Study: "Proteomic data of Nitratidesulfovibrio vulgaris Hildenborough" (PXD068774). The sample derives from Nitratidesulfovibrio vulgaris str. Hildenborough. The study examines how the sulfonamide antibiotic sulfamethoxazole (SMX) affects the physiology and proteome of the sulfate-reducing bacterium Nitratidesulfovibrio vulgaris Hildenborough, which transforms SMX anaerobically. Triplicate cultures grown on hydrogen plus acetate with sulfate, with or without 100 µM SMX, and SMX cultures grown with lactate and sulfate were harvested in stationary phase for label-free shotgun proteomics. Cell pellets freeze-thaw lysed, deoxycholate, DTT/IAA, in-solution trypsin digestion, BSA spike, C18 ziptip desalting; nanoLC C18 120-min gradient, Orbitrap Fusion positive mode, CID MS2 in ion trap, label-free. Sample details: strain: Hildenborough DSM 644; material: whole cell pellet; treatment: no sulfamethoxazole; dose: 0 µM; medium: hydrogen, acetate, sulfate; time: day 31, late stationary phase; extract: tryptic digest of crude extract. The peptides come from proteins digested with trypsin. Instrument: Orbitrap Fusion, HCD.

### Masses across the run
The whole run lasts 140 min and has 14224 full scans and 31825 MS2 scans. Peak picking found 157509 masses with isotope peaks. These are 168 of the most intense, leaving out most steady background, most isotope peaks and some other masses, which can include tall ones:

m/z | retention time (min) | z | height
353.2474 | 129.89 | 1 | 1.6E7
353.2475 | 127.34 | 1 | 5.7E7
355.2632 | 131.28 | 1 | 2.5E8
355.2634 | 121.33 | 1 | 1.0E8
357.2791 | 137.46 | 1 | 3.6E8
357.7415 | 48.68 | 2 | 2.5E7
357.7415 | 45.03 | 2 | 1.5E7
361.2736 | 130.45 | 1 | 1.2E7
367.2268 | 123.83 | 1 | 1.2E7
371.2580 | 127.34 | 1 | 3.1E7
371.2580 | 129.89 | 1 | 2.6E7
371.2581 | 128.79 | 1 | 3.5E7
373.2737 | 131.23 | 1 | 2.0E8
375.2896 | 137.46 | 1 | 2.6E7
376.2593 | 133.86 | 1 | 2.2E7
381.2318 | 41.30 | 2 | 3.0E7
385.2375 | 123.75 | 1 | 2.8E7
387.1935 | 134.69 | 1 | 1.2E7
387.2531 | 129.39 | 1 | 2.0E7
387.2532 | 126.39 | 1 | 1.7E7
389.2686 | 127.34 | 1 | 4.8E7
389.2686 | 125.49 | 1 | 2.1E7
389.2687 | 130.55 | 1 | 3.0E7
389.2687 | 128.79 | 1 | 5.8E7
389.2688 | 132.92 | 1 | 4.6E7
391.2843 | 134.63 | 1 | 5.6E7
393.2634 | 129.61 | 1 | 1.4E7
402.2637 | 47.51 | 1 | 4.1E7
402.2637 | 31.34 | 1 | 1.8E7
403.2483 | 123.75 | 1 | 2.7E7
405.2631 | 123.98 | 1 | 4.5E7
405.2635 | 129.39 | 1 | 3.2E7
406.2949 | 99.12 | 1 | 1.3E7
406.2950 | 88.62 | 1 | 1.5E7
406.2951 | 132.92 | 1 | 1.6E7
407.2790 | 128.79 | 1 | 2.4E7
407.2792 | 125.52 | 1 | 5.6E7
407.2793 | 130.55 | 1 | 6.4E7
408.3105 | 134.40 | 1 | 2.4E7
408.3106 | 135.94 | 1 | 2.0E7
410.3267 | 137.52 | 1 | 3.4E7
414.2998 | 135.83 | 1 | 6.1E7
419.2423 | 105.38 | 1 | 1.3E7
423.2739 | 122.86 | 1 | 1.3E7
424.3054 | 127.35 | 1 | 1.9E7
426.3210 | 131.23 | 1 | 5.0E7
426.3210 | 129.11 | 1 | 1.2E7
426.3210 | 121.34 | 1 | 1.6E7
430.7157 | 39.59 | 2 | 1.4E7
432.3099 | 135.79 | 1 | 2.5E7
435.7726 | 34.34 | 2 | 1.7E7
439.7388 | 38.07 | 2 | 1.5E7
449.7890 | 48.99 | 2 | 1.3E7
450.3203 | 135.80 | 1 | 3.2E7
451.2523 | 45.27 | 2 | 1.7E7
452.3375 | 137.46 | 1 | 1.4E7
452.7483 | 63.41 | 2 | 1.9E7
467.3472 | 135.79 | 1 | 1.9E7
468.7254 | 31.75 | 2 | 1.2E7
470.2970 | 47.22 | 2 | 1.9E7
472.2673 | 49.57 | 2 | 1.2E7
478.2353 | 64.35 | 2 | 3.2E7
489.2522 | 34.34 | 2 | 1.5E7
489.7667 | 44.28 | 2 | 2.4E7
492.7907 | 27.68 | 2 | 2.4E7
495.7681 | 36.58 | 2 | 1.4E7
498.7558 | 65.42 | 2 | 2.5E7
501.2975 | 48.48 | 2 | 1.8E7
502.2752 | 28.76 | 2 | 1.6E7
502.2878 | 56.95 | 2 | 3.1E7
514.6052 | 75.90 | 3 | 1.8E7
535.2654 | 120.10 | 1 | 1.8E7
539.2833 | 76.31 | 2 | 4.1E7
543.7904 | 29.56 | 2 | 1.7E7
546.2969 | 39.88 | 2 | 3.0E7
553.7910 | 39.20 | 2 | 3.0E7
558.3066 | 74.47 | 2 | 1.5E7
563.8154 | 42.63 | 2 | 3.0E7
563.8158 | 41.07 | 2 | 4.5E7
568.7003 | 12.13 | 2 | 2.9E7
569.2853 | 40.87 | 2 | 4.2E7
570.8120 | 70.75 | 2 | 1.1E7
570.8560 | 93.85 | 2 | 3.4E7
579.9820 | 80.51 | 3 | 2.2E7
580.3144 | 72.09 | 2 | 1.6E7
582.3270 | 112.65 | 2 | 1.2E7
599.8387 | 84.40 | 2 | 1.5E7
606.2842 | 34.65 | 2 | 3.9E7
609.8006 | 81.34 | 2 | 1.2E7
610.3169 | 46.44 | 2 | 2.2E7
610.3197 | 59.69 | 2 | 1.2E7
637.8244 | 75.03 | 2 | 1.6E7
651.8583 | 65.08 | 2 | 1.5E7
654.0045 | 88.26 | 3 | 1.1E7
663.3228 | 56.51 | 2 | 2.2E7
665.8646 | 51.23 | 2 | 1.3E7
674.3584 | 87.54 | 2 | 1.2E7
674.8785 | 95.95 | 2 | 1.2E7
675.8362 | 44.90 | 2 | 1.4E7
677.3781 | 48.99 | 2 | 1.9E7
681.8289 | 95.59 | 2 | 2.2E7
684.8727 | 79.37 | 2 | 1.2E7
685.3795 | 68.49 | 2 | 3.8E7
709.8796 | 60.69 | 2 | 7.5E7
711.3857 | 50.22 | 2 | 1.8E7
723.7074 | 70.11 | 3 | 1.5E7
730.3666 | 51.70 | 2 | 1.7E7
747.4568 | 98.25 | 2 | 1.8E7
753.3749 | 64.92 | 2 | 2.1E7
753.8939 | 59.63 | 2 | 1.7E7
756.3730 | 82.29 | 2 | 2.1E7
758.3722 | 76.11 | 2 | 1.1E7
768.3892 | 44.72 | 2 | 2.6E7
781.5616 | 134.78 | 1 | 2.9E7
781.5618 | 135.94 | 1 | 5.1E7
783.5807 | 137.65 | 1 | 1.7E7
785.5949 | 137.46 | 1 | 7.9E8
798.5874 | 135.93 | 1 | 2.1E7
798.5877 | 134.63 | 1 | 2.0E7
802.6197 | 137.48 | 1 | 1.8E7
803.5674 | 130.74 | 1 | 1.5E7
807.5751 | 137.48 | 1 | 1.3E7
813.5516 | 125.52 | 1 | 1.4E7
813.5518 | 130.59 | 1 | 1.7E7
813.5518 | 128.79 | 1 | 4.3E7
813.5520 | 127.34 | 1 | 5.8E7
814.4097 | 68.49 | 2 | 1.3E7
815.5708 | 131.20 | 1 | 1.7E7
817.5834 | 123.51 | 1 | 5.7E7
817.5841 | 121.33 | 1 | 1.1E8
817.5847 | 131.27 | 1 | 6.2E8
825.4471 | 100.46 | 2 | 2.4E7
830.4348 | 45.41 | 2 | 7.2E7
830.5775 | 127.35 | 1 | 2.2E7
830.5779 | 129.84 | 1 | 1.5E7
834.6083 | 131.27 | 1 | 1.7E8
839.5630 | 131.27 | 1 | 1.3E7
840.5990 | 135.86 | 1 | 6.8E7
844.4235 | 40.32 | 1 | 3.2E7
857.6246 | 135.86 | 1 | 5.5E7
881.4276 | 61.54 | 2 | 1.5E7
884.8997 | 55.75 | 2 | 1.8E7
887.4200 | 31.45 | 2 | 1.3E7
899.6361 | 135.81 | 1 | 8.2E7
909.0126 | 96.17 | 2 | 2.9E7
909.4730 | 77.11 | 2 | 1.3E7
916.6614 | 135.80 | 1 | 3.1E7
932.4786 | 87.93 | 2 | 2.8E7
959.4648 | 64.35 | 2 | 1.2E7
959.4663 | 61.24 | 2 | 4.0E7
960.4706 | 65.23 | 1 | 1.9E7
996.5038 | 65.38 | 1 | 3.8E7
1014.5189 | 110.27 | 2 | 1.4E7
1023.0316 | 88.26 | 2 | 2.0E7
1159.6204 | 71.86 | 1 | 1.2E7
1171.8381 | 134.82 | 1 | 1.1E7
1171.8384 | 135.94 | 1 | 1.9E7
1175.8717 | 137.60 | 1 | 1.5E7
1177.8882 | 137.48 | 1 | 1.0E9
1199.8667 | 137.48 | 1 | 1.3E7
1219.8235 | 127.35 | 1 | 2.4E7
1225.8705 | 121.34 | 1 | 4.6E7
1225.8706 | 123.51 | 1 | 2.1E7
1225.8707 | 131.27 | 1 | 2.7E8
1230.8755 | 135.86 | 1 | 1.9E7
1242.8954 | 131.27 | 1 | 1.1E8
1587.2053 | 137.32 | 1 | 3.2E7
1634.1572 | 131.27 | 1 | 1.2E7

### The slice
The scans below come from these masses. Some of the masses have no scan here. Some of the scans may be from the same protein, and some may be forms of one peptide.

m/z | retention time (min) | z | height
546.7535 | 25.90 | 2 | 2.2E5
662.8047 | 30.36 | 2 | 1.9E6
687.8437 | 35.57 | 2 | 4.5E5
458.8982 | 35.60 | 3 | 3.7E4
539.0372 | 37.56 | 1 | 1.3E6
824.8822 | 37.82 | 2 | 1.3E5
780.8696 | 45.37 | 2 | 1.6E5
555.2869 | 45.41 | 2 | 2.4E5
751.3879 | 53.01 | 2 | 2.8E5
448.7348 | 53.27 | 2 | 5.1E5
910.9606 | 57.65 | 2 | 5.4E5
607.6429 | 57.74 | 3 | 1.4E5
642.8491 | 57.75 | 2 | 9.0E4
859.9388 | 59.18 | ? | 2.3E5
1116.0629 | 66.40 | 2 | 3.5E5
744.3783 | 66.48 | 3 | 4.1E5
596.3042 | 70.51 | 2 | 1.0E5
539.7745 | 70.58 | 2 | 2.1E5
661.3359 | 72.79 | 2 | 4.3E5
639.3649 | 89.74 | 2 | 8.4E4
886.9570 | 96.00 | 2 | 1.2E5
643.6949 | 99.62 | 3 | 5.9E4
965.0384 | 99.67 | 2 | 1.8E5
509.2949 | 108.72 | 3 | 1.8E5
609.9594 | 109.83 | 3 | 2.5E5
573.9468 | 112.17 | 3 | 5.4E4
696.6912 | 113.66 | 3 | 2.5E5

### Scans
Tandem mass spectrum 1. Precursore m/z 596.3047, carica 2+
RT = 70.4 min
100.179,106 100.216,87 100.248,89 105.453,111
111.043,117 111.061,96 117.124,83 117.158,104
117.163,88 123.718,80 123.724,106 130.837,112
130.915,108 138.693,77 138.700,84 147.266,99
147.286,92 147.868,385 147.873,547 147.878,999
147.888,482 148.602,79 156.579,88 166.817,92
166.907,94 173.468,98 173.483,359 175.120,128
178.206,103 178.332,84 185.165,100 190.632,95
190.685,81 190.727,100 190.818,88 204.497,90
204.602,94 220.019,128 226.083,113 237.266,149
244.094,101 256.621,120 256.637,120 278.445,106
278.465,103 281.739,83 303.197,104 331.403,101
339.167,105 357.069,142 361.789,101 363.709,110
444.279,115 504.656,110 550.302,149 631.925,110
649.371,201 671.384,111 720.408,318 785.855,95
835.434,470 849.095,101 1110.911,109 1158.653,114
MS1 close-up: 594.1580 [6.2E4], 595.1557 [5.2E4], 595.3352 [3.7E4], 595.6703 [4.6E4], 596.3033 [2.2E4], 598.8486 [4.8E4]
Call: ENLDAVDFLR
Estimated probability: 99%
From: 1,4-alpha-glucan branching enzyme GlgB (glgB, Q729V5)
Fragment ions:
  175.120 y(1)
  226.083 b(2)-H2O
  244.094 b(2)
  339.167 b(3)-H2O
  550.302 y(4)
  649.371 y(5)
  720.408 y(6)
  835.434 y(7)

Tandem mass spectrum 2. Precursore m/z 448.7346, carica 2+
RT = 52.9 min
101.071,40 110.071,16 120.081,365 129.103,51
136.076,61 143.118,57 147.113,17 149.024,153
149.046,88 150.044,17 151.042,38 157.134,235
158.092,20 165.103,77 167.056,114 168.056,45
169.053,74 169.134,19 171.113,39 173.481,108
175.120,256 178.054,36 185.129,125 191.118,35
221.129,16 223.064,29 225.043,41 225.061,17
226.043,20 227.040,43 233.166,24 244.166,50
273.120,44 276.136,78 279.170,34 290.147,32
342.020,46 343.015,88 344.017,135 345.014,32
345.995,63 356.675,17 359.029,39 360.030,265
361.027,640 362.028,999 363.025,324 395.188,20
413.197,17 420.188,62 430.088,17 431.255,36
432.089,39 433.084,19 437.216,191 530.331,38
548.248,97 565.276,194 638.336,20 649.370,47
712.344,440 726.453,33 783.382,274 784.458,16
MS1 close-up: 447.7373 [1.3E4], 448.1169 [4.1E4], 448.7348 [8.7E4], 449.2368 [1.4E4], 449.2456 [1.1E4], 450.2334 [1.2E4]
Call: LAFQFDR
Estimated probability: 98%
From: Phosphoribosylformylglycinamidine cyclo-ligase (purM, Q72C78)
Fragment ions:
  101.071 immonium Q
  120.081 immonium F
  157.134 a(2)
  158.092 y(1)-NH3
  175.120 y(1)
  185.129 b(2)
  273.120 y(2)-NH3
  290.147 y(2)
  356.675 y(5)++
  420.188 y(3)-NH3
  437.216 y(3)
  548.248 y(4)-NH3
  565.276 y(4)
  712.344 y(5)
  783.382 y(6)

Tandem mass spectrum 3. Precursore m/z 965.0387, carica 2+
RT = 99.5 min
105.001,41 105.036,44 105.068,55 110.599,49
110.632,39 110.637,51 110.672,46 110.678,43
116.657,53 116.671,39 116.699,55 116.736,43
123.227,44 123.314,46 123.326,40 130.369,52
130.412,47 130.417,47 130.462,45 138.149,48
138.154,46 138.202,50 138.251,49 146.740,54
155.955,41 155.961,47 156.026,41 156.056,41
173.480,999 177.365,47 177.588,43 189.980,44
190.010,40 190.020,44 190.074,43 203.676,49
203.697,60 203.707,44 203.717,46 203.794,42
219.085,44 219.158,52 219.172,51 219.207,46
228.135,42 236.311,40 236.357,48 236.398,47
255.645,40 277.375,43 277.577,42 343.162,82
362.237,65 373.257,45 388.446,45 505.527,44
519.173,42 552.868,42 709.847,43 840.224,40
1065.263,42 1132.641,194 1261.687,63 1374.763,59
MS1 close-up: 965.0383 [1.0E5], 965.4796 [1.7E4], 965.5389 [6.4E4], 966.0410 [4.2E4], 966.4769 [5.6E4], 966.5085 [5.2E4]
Call: VQDVLIEPTAIYVDVVR
Estimated probability: 90%
From: Phosphoribosylformylglycinamidine cyclo-ligase (purM, Q72C78)
Fragment ions:
  228.135 b(2)
  343.162 b(3)
  373.257 y(3)
  1132.641 y(10)
  1261.687 y(11)
  1374.763 y(12)

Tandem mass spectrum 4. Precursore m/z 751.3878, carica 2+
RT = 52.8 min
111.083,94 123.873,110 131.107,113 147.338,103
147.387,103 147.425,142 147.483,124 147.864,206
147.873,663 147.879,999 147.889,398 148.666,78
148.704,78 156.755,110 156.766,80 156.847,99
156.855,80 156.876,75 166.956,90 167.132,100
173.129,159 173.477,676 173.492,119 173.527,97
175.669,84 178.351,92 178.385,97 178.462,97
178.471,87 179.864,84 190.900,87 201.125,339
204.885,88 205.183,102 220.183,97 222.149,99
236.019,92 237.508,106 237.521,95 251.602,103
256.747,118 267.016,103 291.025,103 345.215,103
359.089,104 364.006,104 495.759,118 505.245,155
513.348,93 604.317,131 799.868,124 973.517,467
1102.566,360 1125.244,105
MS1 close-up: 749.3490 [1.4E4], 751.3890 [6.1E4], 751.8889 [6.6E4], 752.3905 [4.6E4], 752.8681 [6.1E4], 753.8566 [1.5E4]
Call: SLAQEGAQLVC[Carbamidomethyl]TPK
Estimated probability: 90%
From: Tetraacyldisaccharide 4'-kinase (lpxK, Q728Y4)
Fragment ions:
  173.129 a(2)
  201.125 b(2)
  345.215 y(3)
  505.245 y(4)
  604.317 y(5)
  973.517 y(9)
  1102.566 y(10)

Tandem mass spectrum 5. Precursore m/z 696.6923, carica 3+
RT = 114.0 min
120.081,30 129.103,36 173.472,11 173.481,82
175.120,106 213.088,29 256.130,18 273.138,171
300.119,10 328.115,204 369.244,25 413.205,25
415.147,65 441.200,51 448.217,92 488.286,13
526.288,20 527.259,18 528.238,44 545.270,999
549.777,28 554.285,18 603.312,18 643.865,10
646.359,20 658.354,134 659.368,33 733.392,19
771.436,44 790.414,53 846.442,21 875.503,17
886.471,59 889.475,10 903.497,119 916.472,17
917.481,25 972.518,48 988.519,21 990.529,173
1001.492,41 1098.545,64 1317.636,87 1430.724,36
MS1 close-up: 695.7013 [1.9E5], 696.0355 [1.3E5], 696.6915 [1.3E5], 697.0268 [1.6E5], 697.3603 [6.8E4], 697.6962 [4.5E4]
Call: KLFEQSGLSPDDLLPGTDR
Estimated probability: 99%
From: Phosphoribosylformylglycinamidine cyclo-ligase (purM, Q72C78)
Fragment ions:
  120.081 immonium F
  175.120 y(1)
  213.088 internal-PD
  256.130 internal-PGT
  273.138 y(5)++
  300.119 internal-SPD
  328.115 internal-PDD
  413.205 internal-LSPD
  415.147 internal-SPDD
  441.200 internal-PDDL
  448.217 y(4)
  527.259 y(5)-H2O
  528.238 y(5)-NH3
  545.270 y(5)
  549.777 y(10)++
  554.285 internal-PDDLL
  646.359 b(5)
  658.354 y(6)
  733.392 b(6)
  771.436 y(7)
  790.414 b(7)
  875.503 a(8)
  886.471 y(8)
  903.497 b(8)
  972.518 b(9)-H2O
  990.529 b(9)
  1001.492 y(9)
  1098.545 y(10)
  1317.636 b(12)
  1430.724 b(13)

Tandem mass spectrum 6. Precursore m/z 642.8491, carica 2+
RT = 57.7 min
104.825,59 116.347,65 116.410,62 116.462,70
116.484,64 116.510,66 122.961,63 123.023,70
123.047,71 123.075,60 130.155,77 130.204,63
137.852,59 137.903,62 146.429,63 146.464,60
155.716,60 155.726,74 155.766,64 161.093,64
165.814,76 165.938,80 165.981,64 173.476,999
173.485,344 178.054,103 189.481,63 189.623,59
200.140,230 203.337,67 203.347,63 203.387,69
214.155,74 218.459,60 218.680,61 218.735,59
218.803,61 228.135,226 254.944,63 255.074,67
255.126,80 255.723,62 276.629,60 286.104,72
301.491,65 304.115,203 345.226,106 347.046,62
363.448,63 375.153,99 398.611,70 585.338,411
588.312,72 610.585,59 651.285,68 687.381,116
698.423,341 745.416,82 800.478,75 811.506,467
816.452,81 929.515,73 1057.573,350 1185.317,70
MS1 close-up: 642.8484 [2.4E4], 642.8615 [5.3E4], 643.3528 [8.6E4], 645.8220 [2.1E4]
Call: NLGAEIVQDGLR
Estimated probability: 99%
From: Flavodoxin (DVU_2680, P00323)
Fragment ions:
  200.140 a(2)
  228.135 b(2)
  345.226 y(3)
  588.312 y(5)
  687.381 y(6)
  929.515 y(8)
  1057.573 y(10)
Further peaks fit a co-eluting peptide: TSDAVLLGAVGGPK, charge 2, m/z 642.86; its peaks: b(3) 304.115, b(4) 375.153, y(7) 585.338, y(8) 698.423, y(9) 811.506

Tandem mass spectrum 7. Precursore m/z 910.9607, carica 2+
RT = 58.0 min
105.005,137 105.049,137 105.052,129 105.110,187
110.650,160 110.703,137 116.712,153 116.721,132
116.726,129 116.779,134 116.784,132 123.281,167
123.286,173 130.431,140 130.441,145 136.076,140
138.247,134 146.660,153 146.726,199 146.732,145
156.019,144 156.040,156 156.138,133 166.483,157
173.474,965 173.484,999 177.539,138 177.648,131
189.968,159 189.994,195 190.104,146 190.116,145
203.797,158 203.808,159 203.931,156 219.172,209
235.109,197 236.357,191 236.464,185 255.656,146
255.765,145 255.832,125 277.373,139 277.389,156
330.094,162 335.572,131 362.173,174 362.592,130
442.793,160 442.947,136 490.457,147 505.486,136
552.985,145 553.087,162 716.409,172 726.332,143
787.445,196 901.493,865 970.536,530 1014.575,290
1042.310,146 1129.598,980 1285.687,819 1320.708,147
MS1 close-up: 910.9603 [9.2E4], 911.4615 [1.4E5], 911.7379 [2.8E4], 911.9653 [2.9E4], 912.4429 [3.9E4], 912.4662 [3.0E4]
Call: AYTEAGVDINAGNALVSR
Estimated probability: 90%
From: Phosphoribosylformylglycinamidine cyclo-ligase (purM, Q72C78)
Fragment ions:
  136.076 immonium Y
  235.109 b(2)
  716.409 y(7)
  787.445 y(8)
  901.493 y(9)
  1014.575 y(10)
  1129.598 y(11)
  1285.687 y(13)

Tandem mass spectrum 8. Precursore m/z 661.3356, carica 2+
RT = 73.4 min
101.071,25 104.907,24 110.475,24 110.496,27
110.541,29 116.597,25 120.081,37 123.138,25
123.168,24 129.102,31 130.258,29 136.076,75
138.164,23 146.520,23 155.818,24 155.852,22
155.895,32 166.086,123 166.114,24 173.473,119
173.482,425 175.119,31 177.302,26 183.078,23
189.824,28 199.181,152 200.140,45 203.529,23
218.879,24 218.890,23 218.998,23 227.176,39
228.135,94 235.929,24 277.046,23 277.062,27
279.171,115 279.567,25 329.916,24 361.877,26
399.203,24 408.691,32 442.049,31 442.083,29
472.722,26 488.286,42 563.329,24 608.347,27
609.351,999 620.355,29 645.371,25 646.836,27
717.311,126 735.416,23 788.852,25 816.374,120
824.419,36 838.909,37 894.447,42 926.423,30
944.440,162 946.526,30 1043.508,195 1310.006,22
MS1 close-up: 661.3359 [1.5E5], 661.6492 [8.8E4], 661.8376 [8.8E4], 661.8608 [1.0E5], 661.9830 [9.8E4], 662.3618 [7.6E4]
Call: DKESEQVQVLF
Estimated probability: 99%
From: Phosphoribosylformylglycinamidine cyclo-ligase (purM, Q72C78)
Fragment ions:
  101.071 immonium Q
  120.081 immonium F
  166.086 y(1)
  279.171 y(2)
  408.691 b(7)++
  472.722 b(8)++
  488.286 y(4)-H2O
  717.311 b(6)
  816.374 b(7)
  926.423 b(8)-H2O
  944.440 b(8)
  1043.508 b(9)

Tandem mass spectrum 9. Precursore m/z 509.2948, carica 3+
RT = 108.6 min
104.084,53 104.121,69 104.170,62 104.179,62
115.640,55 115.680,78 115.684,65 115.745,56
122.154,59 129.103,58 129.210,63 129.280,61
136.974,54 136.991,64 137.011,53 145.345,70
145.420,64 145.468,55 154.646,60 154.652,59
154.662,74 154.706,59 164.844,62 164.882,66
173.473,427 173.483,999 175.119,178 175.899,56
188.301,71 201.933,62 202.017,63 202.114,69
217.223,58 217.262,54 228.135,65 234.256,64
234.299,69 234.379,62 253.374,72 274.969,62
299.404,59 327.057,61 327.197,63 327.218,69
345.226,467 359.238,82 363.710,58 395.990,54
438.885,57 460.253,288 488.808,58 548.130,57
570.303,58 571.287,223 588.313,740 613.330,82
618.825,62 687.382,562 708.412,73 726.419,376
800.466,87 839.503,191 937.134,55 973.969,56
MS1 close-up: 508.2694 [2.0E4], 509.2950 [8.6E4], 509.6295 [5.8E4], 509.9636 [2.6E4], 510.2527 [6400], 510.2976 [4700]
Relative to scan 6, the neutral mass is about 241.18 Da heavier. Shared peaks include scan 6's y(3), y(5) and y(6).
Call: LKNLGAEIVQDGLR
Estimated probability: 90%
From: Flavodoxin (DVU_2680, P00323)
Fragment ions:
  175.119 y(1)
  228.135 internal-NL
  327.218 y(3)-H2O
  345.226 y(3)
  363.710 b(7)++
  460.253 y(4)
  570.303 y(5)-H2O
  571.287 y(5)-NH3
  588.313 y(5)
  687.382 y(6)
  708.412 b(7)-H2O
  726.419 b(7)
  800.466 y(7)
  839.503 b(8)

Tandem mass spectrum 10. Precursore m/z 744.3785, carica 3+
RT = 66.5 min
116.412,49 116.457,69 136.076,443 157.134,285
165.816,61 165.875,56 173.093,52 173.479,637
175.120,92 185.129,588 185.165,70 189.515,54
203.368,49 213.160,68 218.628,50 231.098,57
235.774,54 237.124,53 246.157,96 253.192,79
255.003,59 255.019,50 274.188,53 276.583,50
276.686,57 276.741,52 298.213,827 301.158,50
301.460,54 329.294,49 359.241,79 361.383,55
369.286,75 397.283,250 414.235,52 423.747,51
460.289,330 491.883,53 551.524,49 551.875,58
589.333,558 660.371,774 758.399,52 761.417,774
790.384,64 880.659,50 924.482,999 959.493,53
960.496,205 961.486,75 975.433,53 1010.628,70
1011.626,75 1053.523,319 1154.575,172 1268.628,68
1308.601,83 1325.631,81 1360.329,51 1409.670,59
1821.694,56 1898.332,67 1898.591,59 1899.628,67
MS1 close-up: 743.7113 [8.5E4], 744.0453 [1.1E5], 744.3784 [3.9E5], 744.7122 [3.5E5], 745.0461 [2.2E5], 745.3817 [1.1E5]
Call: ALIVYGSTTGNTEYTAETIAR
Estimated probability: 99%
From: Flavodoxin (DVU_2680, P00323)
Fragment ions:
  136.076 immonium Y
  157.134 a(2)
  173.093 internal-TA
  175.120 y(1)
  185.129 b(2)
  185.165 internal-IV-CO
  213.160 internal-IV
  231.098 internal-TE
  246.157 y(2)
  298.213 b(3)
  359.241 y(3)
  369.286 a(4)
  397.283 b(4)
  460.289 y(4)
  589.333 y(5)
  660.371 y(6)
  761.417 y(7)
  924.482 y(8)
  1053.523 y(9)
  1154.575 y(10)
  1268.628 y(11)
  1308.601 y(12)-NH3
  1325.631 y(12)
  1409.670 y(13)-NH3

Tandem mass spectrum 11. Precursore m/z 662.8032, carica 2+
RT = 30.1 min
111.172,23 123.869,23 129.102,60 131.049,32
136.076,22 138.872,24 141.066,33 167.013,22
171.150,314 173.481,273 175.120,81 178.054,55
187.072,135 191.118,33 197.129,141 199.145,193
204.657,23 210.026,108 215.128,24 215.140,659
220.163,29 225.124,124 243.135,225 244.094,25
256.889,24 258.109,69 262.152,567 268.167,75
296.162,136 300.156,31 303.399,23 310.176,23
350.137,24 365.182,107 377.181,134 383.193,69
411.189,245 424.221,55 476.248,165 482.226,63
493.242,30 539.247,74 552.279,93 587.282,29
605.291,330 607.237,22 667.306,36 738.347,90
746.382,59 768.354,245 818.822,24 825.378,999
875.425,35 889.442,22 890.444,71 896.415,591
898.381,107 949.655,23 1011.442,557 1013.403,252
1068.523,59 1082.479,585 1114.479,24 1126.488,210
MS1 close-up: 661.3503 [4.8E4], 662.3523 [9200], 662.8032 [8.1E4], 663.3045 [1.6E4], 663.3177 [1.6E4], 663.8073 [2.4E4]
Call: ELADAGYEVDSR
Estimated probability: 99%
From: Flavodoxin (DVU_2680, P00323)
Fragment ions:
  136.076 immonium Y
  175.120 y(1)
  187.072 internal-AD
  215.140 a(2)
  225.124 b(2)-H2O
  243.135 b(2)
  244.094 internal-DAG
  258.109 internal-ADA
  262.152 y(2)
  296.162 b(3)-H2O
  300.156 internal-LAD
  350.137 internal-GYE
  377.181 y(3)
  411.189 b(4)-H2O
  476.248 y(4)
  482.226 b(5)-H2O
  539.247 b(6)-H2O
  587.282 y(5)-H2O
  605.291 y(5)
  768.354 y(6)
  825.378 y(7)
  896.415 y(8)
  1011.442 y(9)
  1082.479 y(10)

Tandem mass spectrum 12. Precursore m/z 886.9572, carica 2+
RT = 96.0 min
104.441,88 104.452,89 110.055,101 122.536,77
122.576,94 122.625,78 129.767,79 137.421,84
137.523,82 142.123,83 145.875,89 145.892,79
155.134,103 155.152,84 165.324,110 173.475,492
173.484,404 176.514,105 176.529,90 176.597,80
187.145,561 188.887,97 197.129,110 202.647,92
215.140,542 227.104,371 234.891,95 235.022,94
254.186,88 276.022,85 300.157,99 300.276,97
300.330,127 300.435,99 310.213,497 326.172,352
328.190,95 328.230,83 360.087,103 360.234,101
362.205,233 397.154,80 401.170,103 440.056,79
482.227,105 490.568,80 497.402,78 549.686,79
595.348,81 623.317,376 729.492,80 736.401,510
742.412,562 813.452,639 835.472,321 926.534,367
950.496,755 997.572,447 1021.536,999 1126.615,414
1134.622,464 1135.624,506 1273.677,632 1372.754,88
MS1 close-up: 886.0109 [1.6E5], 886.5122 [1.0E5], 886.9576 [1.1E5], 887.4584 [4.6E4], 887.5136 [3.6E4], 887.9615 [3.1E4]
Call: SSPEVFEALAPVLEER
Estimated probability: 90%
From: Tetraacyldisaccharide 4'-kinase (lpxK, Q728Y4)
Fragment ions:
  310.213 internal-PVL
  326.172 internal-PEV
  401.170 b(4)
  482.227 b(5)-H2O
  742.412 y(6)
  813.452 y(7)
  926.534 y(8)
  997.572 y(9)
  1126.615 y(10)
  1273.677 y(11)
  1372.754 y(12)

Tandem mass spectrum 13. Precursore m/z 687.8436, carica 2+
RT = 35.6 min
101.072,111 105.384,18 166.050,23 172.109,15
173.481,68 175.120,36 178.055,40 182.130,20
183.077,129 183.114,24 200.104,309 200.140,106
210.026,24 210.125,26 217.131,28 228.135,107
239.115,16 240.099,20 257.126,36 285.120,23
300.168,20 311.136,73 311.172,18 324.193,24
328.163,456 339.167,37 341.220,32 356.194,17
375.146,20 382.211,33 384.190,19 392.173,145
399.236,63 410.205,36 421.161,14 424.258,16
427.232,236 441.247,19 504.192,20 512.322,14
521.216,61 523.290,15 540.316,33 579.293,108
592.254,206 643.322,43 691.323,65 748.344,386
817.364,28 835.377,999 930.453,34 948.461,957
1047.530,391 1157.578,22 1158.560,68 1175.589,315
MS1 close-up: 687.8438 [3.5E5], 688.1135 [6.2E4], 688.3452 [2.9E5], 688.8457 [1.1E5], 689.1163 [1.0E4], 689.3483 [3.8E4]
Call: AQQVISGVAEGC[Carbamidomethyl]R
Estimated probability: 99%
From: Phosphoribosylformylglycinamidine cyclo-ligase (purM, Q72C78)
Fragment ions:
  101.072 immonium Q
  172.109 a(2)
  175.120 y(1)
  183.077 b(2)-NH3
  200.104 b(2)
  200.140 internal-QV-CO
  228.135 internal-QV
  257.126 internal-QQ
  300.168 a(3)
  311.136 b(3)-NH3
  328.163 b(3)
  341.220 internal-QVI
  356.194 internal-QQV
  375.146 y(3)-NH3
  392.173 y(3)
  399.236 a(4)
  410.205 b(4)-NH3
  427.232 b(4)
  504.192 y(4)-NH3
  512.322 a(5)
  521.216 y(4)
  523.290 b(5)-NH3
  540.316 b(5)
  579.293 y(11)-H2O++
  592.254 y(5)
  643.322 y(12)-H2O++
  691.323 y(6)
  748.344 y(7)
  817.364 y(8)-H2O
  835.377 y(8)
  930.453 y(9)-H2O
  948.461 y(9)
  1047.530 y(10)
  1157.578 y(11)-H2O
  1158.560 y(11)-NH3
  1175.589 y(11)

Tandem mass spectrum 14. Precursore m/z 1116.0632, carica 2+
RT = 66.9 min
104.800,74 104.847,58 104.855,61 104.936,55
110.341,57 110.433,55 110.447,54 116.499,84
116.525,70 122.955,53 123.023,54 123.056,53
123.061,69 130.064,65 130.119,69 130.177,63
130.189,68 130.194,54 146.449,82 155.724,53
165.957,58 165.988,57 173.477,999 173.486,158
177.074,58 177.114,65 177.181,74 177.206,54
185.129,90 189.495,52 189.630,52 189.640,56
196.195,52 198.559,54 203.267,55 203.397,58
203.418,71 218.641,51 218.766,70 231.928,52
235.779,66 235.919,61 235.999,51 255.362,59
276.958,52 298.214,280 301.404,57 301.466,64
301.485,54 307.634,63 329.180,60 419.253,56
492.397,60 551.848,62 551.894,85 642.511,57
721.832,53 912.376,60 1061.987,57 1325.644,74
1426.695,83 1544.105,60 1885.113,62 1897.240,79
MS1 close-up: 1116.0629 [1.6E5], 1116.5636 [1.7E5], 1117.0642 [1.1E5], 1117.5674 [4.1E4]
Same neutral mass as scan 10, at another charge and at about the same time. Recurring here: that scan's b(2), b(3) and y(12).
Call: ALIVYGSTTGNTEYTAETIAR
Estimated probability: 60%
From: Flavodoxin (DVU_2680, P00323), if the peptide is right
Fragment ions:
  185.129 b(2)
  298.214 b(3)
  1325.644 y(12)
  1426.695 y(13)

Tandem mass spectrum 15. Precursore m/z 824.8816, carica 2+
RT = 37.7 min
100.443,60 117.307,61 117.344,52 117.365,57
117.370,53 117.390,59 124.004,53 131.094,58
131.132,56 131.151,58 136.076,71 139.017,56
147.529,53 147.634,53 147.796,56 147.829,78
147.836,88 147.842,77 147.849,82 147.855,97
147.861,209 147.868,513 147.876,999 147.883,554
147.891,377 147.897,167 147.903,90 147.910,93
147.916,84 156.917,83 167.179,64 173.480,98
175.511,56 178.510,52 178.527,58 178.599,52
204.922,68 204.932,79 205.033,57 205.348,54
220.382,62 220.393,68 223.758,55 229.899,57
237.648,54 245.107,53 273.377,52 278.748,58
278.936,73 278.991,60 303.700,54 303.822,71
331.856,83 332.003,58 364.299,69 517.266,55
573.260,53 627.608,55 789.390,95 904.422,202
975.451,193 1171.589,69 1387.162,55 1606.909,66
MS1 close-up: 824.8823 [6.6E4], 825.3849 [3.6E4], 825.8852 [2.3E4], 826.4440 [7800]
Call: AAYDGPVADAAGSDGGVR
Estimated probability: 60%
From: UDP-N-acetylmuramoyl-tripeptide--D-alanyl-D-alanine ligase (murF, Q728U4), if the peptide is right
Fragment ions:
  136.076 immonium Y
  573.260 y(6)-NH3
  789.390 y(9)
  904.422 y(10)
  975.451 y(11)
  1171.589 y(13)

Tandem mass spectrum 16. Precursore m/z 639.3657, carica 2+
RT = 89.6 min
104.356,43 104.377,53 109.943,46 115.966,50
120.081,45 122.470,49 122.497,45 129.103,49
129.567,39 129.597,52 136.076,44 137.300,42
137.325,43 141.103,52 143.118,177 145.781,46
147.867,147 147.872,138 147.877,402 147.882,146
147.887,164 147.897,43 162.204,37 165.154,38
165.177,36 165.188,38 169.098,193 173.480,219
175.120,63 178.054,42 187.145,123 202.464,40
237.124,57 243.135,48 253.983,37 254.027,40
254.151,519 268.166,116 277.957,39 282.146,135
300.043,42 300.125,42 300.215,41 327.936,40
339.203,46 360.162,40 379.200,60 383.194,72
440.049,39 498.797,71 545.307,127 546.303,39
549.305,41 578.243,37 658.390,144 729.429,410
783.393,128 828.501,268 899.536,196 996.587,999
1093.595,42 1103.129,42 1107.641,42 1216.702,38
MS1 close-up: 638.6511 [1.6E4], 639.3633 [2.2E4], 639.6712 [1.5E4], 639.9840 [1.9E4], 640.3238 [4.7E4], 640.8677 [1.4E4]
Call: no confident match

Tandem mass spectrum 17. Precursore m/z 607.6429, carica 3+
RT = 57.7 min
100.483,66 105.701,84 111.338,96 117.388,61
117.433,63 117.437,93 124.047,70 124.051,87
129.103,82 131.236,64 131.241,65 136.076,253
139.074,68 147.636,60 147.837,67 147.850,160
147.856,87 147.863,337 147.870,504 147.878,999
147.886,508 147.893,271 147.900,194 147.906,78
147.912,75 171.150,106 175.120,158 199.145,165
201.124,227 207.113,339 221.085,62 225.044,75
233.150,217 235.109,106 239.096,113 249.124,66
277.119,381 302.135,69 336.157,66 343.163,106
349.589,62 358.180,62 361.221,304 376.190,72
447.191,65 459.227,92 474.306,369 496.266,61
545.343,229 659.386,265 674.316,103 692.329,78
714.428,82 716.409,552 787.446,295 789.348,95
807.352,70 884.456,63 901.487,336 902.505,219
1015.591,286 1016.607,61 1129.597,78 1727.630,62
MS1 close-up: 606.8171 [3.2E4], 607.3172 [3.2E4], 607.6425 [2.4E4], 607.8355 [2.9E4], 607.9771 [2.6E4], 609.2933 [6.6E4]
Same neutral mass as scan 7, at another charge and at about the same time. Shared peaks include that scan's b(2), y(7), y(8), y(9) and y(11).
Call: AYTEAGVDINAGNALVSR
Estimated probability: 99%
From: Phosphoribosylformylglycinamidine cyclo-ligase (purM, Q72C78)
Fragment ions:
  136.076 immonium Y
  175.120 y(1)
  207.113 a(2)
  235.109 b(2)
  302.135 internal-TEA
  336.157 b(3)
  343.163 internal-DIN
  361.221 y(3)
  447.191 b(4)-H2O
  474.306 y(4)
  545.343 y(5)
  659.386 y(6)
  674.316 b(7)-H2O
  692.329 b(7)
  716.409 y(7)
  787.446 y(8)
  789.348 b(8)-H2O
  807.352 b(8)
  884.456 y(9)-NH3
  901.487 y(9)
  1129.597 y(11)

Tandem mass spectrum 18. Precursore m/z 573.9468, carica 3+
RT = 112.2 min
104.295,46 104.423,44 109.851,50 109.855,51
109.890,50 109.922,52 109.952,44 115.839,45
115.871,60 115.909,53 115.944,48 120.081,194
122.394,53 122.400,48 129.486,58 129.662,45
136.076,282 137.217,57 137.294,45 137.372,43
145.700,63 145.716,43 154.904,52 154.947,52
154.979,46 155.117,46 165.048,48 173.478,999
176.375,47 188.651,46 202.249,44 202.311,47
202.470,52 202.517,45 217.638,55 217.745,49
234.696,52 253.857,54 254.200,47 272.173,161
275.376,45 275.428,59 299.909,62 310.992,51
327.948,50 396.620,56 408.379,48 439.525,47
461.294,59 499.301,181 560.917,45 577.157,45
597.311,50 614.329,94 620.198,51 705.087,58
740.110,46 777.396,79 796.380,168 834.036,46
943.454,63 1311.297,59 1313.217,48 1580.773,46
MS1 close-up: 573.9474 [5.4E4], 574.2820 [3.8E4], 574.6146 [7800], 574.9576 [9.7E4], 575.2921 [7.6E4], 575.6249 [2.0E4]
Call: GMVHVTGGGFYDNIPR
Estimated probability: 90%
From: Phosphoribosylformylglycinamidine cyclo-ligase (purM, Q72C78)
Fragment ions:
  120.081 immonium F
  136.076 immonium Y
  272.173 y(2)
  499.301 y(4)
  597.311 y(5)-NH3
  614.329 y(5)
  777.396 y(6)
  796.380 b(9)
  943.454 b(10)

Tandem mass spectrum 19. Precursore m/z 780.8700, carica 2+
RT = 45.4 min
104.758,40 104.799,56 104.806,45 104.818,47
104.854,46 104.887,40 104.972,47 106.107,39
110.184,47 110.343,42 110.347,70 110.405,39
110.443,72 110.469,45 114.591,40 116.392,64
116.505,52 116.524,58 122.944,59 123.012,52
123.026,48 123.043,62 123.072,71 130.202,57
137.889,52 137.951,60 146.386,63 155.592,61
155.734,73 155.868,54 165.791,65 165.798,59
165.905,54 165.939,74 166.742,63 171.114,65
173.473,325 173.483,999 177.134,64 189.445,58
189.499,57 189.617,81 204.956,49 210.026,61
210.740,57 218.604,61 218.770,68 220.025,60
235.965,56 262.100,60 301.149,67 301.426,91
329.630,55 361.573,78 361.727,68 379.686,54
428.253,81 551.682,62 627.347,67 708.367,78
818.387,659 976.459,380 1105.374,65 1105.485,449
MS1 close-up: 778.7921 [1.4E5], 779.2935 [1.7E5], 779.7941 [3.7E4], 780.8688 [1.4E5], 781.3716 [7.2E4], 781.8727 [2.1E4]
Call: AVDGLEGTPSC[Carbamidomethyl]LEGR
Estimated probability: 90%
From: PD-(D/E)XK endonuclease-like domain-containing protein (DVU_2063, Q72AD4)
Fragment ions:
  171.114 b(2)
  818.387 y(7)
  976.459 y(9)
  1105.485 y(10)

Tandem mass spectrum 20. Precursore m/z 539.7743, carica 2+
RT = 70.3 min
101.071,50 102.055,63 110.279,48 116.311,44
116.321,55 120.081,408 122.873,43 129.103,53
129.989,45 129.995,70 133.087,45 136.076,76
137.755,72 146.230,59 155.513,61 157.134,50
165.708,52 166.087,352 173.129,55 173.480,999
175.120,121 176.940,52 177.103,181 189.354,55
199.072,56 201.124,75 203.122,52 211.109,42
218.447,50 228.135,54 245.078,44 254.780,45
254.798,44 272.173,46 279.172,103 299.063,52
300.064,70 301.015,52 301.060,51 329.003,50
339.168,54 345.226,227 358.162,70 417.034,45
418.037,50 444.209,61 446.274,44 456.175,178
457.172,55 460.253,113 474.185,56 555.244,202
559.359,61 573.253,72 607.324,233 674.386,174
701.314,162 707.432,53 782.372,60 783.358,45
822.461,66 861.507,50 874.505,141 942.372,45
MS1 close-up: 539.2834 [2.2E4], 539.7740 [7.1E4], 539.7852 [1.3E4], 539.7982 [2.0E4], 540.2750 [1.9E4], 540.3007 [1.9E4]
Compared with scan 8, this peptide measures about 243.12 Da lighter. The peaks in common include scan 8's y(1) and y(2). Moved by the same mass: scan 8's b(6) to 474.185 (b(4) here), b(7) to 573.253 (b(5) here), b(8) to 701.314 (b(6) here).
Call: ESEQVQVLF
Estimated probability: 99%
From: Phosphoribosylformylglycinamidine cyclo-ligase (purM, Q72C78)
Fragment ions:
  101.071 immonium Q
  102.055 a(1)
  120.081 immonium F
  166.087 y(1)
  199.072 b(2)-H2O
  279.172 y(2)
  444.209 internal-SEQV
  456.175 b(4)-H2O
  474.185 b(4)
  555.244 b(5)-H2O
  573.253 b(5)
  701.314 b(6)
  782.372 b(7)-H2O
  783.358 b(7)-NH3

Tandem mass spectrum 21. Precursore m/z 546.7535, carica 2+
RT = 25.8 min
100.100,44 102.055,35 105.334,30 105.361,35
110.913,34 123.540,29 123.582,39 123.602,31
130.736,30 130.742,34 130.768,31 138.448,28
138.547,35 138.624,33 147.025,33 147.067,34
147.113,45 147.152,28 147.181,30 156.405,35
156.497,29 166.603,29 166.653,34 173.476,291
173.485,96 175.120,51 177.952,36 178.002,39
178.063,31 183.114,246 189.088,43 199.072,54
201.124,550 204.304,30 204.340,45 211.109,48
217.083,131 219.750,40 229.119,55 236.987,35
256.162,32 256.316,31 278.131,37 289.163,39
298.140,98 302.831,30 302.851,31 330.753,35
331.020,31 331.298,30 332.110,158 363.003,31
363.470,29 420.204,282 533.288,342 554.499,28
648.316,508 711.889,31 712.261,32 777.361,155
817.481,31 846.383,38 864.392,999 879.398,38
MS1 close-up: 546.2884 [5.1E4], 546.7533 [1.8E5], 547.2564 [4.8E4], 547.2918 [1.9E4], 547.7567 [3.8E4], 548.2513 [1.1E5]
Call: EVSEDIMNR
Estimated probability: 99%
From: Phosphoribosylformylglycinamidine cyclo-ligase (purM, Q72C78)
Fragment ions:
  102.055 a(1)
  175.120 y(1)
  189.088 internal-SE-CO
  199.072 internal-SE-H2O
  201.124 a(2)
  211.109 b(2)-H2O
  217.083 internal-SE
  229.119 b(2)
  289.163 y(2)
  298.140 b(3)-H2O
  332.110 internal-SED
  420.204 y(3)
  533.288 y(4)
  648.316 y(5)
  777.361 y(6)
  846.383 y(7)-H2O
  864.392 y(7)

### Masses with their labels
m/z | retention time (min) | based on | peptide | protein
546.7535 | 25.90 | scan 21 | EVSEDIMNR | purM
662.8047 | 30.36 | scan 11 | ELADAGYEVDSR | DVU_2680
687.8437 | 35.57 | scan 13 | AQQVISGVAEGC[Carbamidomethyl]R | purM
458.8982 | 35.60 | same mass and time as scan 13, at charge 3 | AQQVISGVAEGC[Carbamidomethyl]R | purM
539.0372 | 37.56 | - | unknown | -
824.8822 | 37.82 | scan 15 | AAYDGPVADAAGSDGGVR (uncertain) | murF, if the peptide is right
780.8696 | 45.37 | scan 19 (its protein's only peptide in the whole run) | AVDGLEGTPSC[Carbamidomethyl]LEGR | PD-(D/E)XK endonuclease-like domain-containing protein (Q72AD4) (rests on one peptide)
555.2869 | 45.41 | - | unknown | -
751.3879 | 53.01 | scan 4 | SLAQEGAQLVC[Carbamidomethyl]TPK | lpxK
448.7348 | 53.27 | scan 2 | LAFQFDR | purM
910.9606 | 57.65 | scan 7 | AYTEAGVDINAGNALVSR | purM
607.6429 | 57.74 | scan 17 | AYTEAGVDINAGNALVSR | purM
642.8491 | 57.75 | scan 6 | NLGAEIVQDGLR | DVU_2680
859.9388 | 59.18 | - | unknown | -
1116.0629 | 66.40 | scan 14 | ALIVYGSTTGNTEYTAETIAR (uncertain) | DVU_2680, if the peptide is right
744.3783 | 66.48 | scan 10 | ALIVYGSTTGNTEYTAETIAR | DVU_2680
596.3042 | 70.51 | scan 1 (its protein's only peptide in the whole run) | ENLDAVDFLR | glgB (rests on one peptide)
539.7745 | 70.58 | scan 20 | ESEQVQVLF | purM
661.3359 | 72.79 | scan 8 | DKESEQVQVLF | purM
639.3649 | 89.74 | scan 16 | unknown | -
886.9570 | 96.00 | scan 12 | SSPEVFEALAPVLEER | lpxK
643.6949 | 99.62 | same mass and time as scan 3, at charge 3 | VQDVLIEPTAIYVDVVR | purM
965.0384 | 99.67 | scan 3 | VQDVLIEPTAIYVDVVR | purM
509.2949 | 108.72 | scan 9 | LKNLGAEIVQDGLR | DVU_2680
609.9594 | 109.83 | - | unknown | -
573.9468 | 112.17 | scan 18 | GMVHVTGGGFYDNIPR | purM
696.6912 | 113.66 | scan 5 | KLFEQSGLSPDDLLPGTDR | purM

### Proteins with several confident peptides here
- Scans 2, 3, 5, 7, 8, 13, 17, 18, 20 and 21: 9 peptides of Phosphoribosylformylglycinamidine cyclo-ligase (purM, Q72C78). These scans cover residues 8-25, 74-80, 120-132, 200-218, 220-236, 246-261, 313-321 and 340-350 of its 350 residues.
- Scans 4 and 12: 2 peptides of Tetraacyldisaccharide 4'-kinase (lpxK, Q728Y4). These scans cover residues 197-212 and 290-303 of its 354 residues.
- Scans 6, 9, 10 and 11: 4 peptides of Flavodoxin (DVU_2680, P00323). These scans cover residues 4-36 and 112-125 of its 148 residues. Scan 14 may belong here too.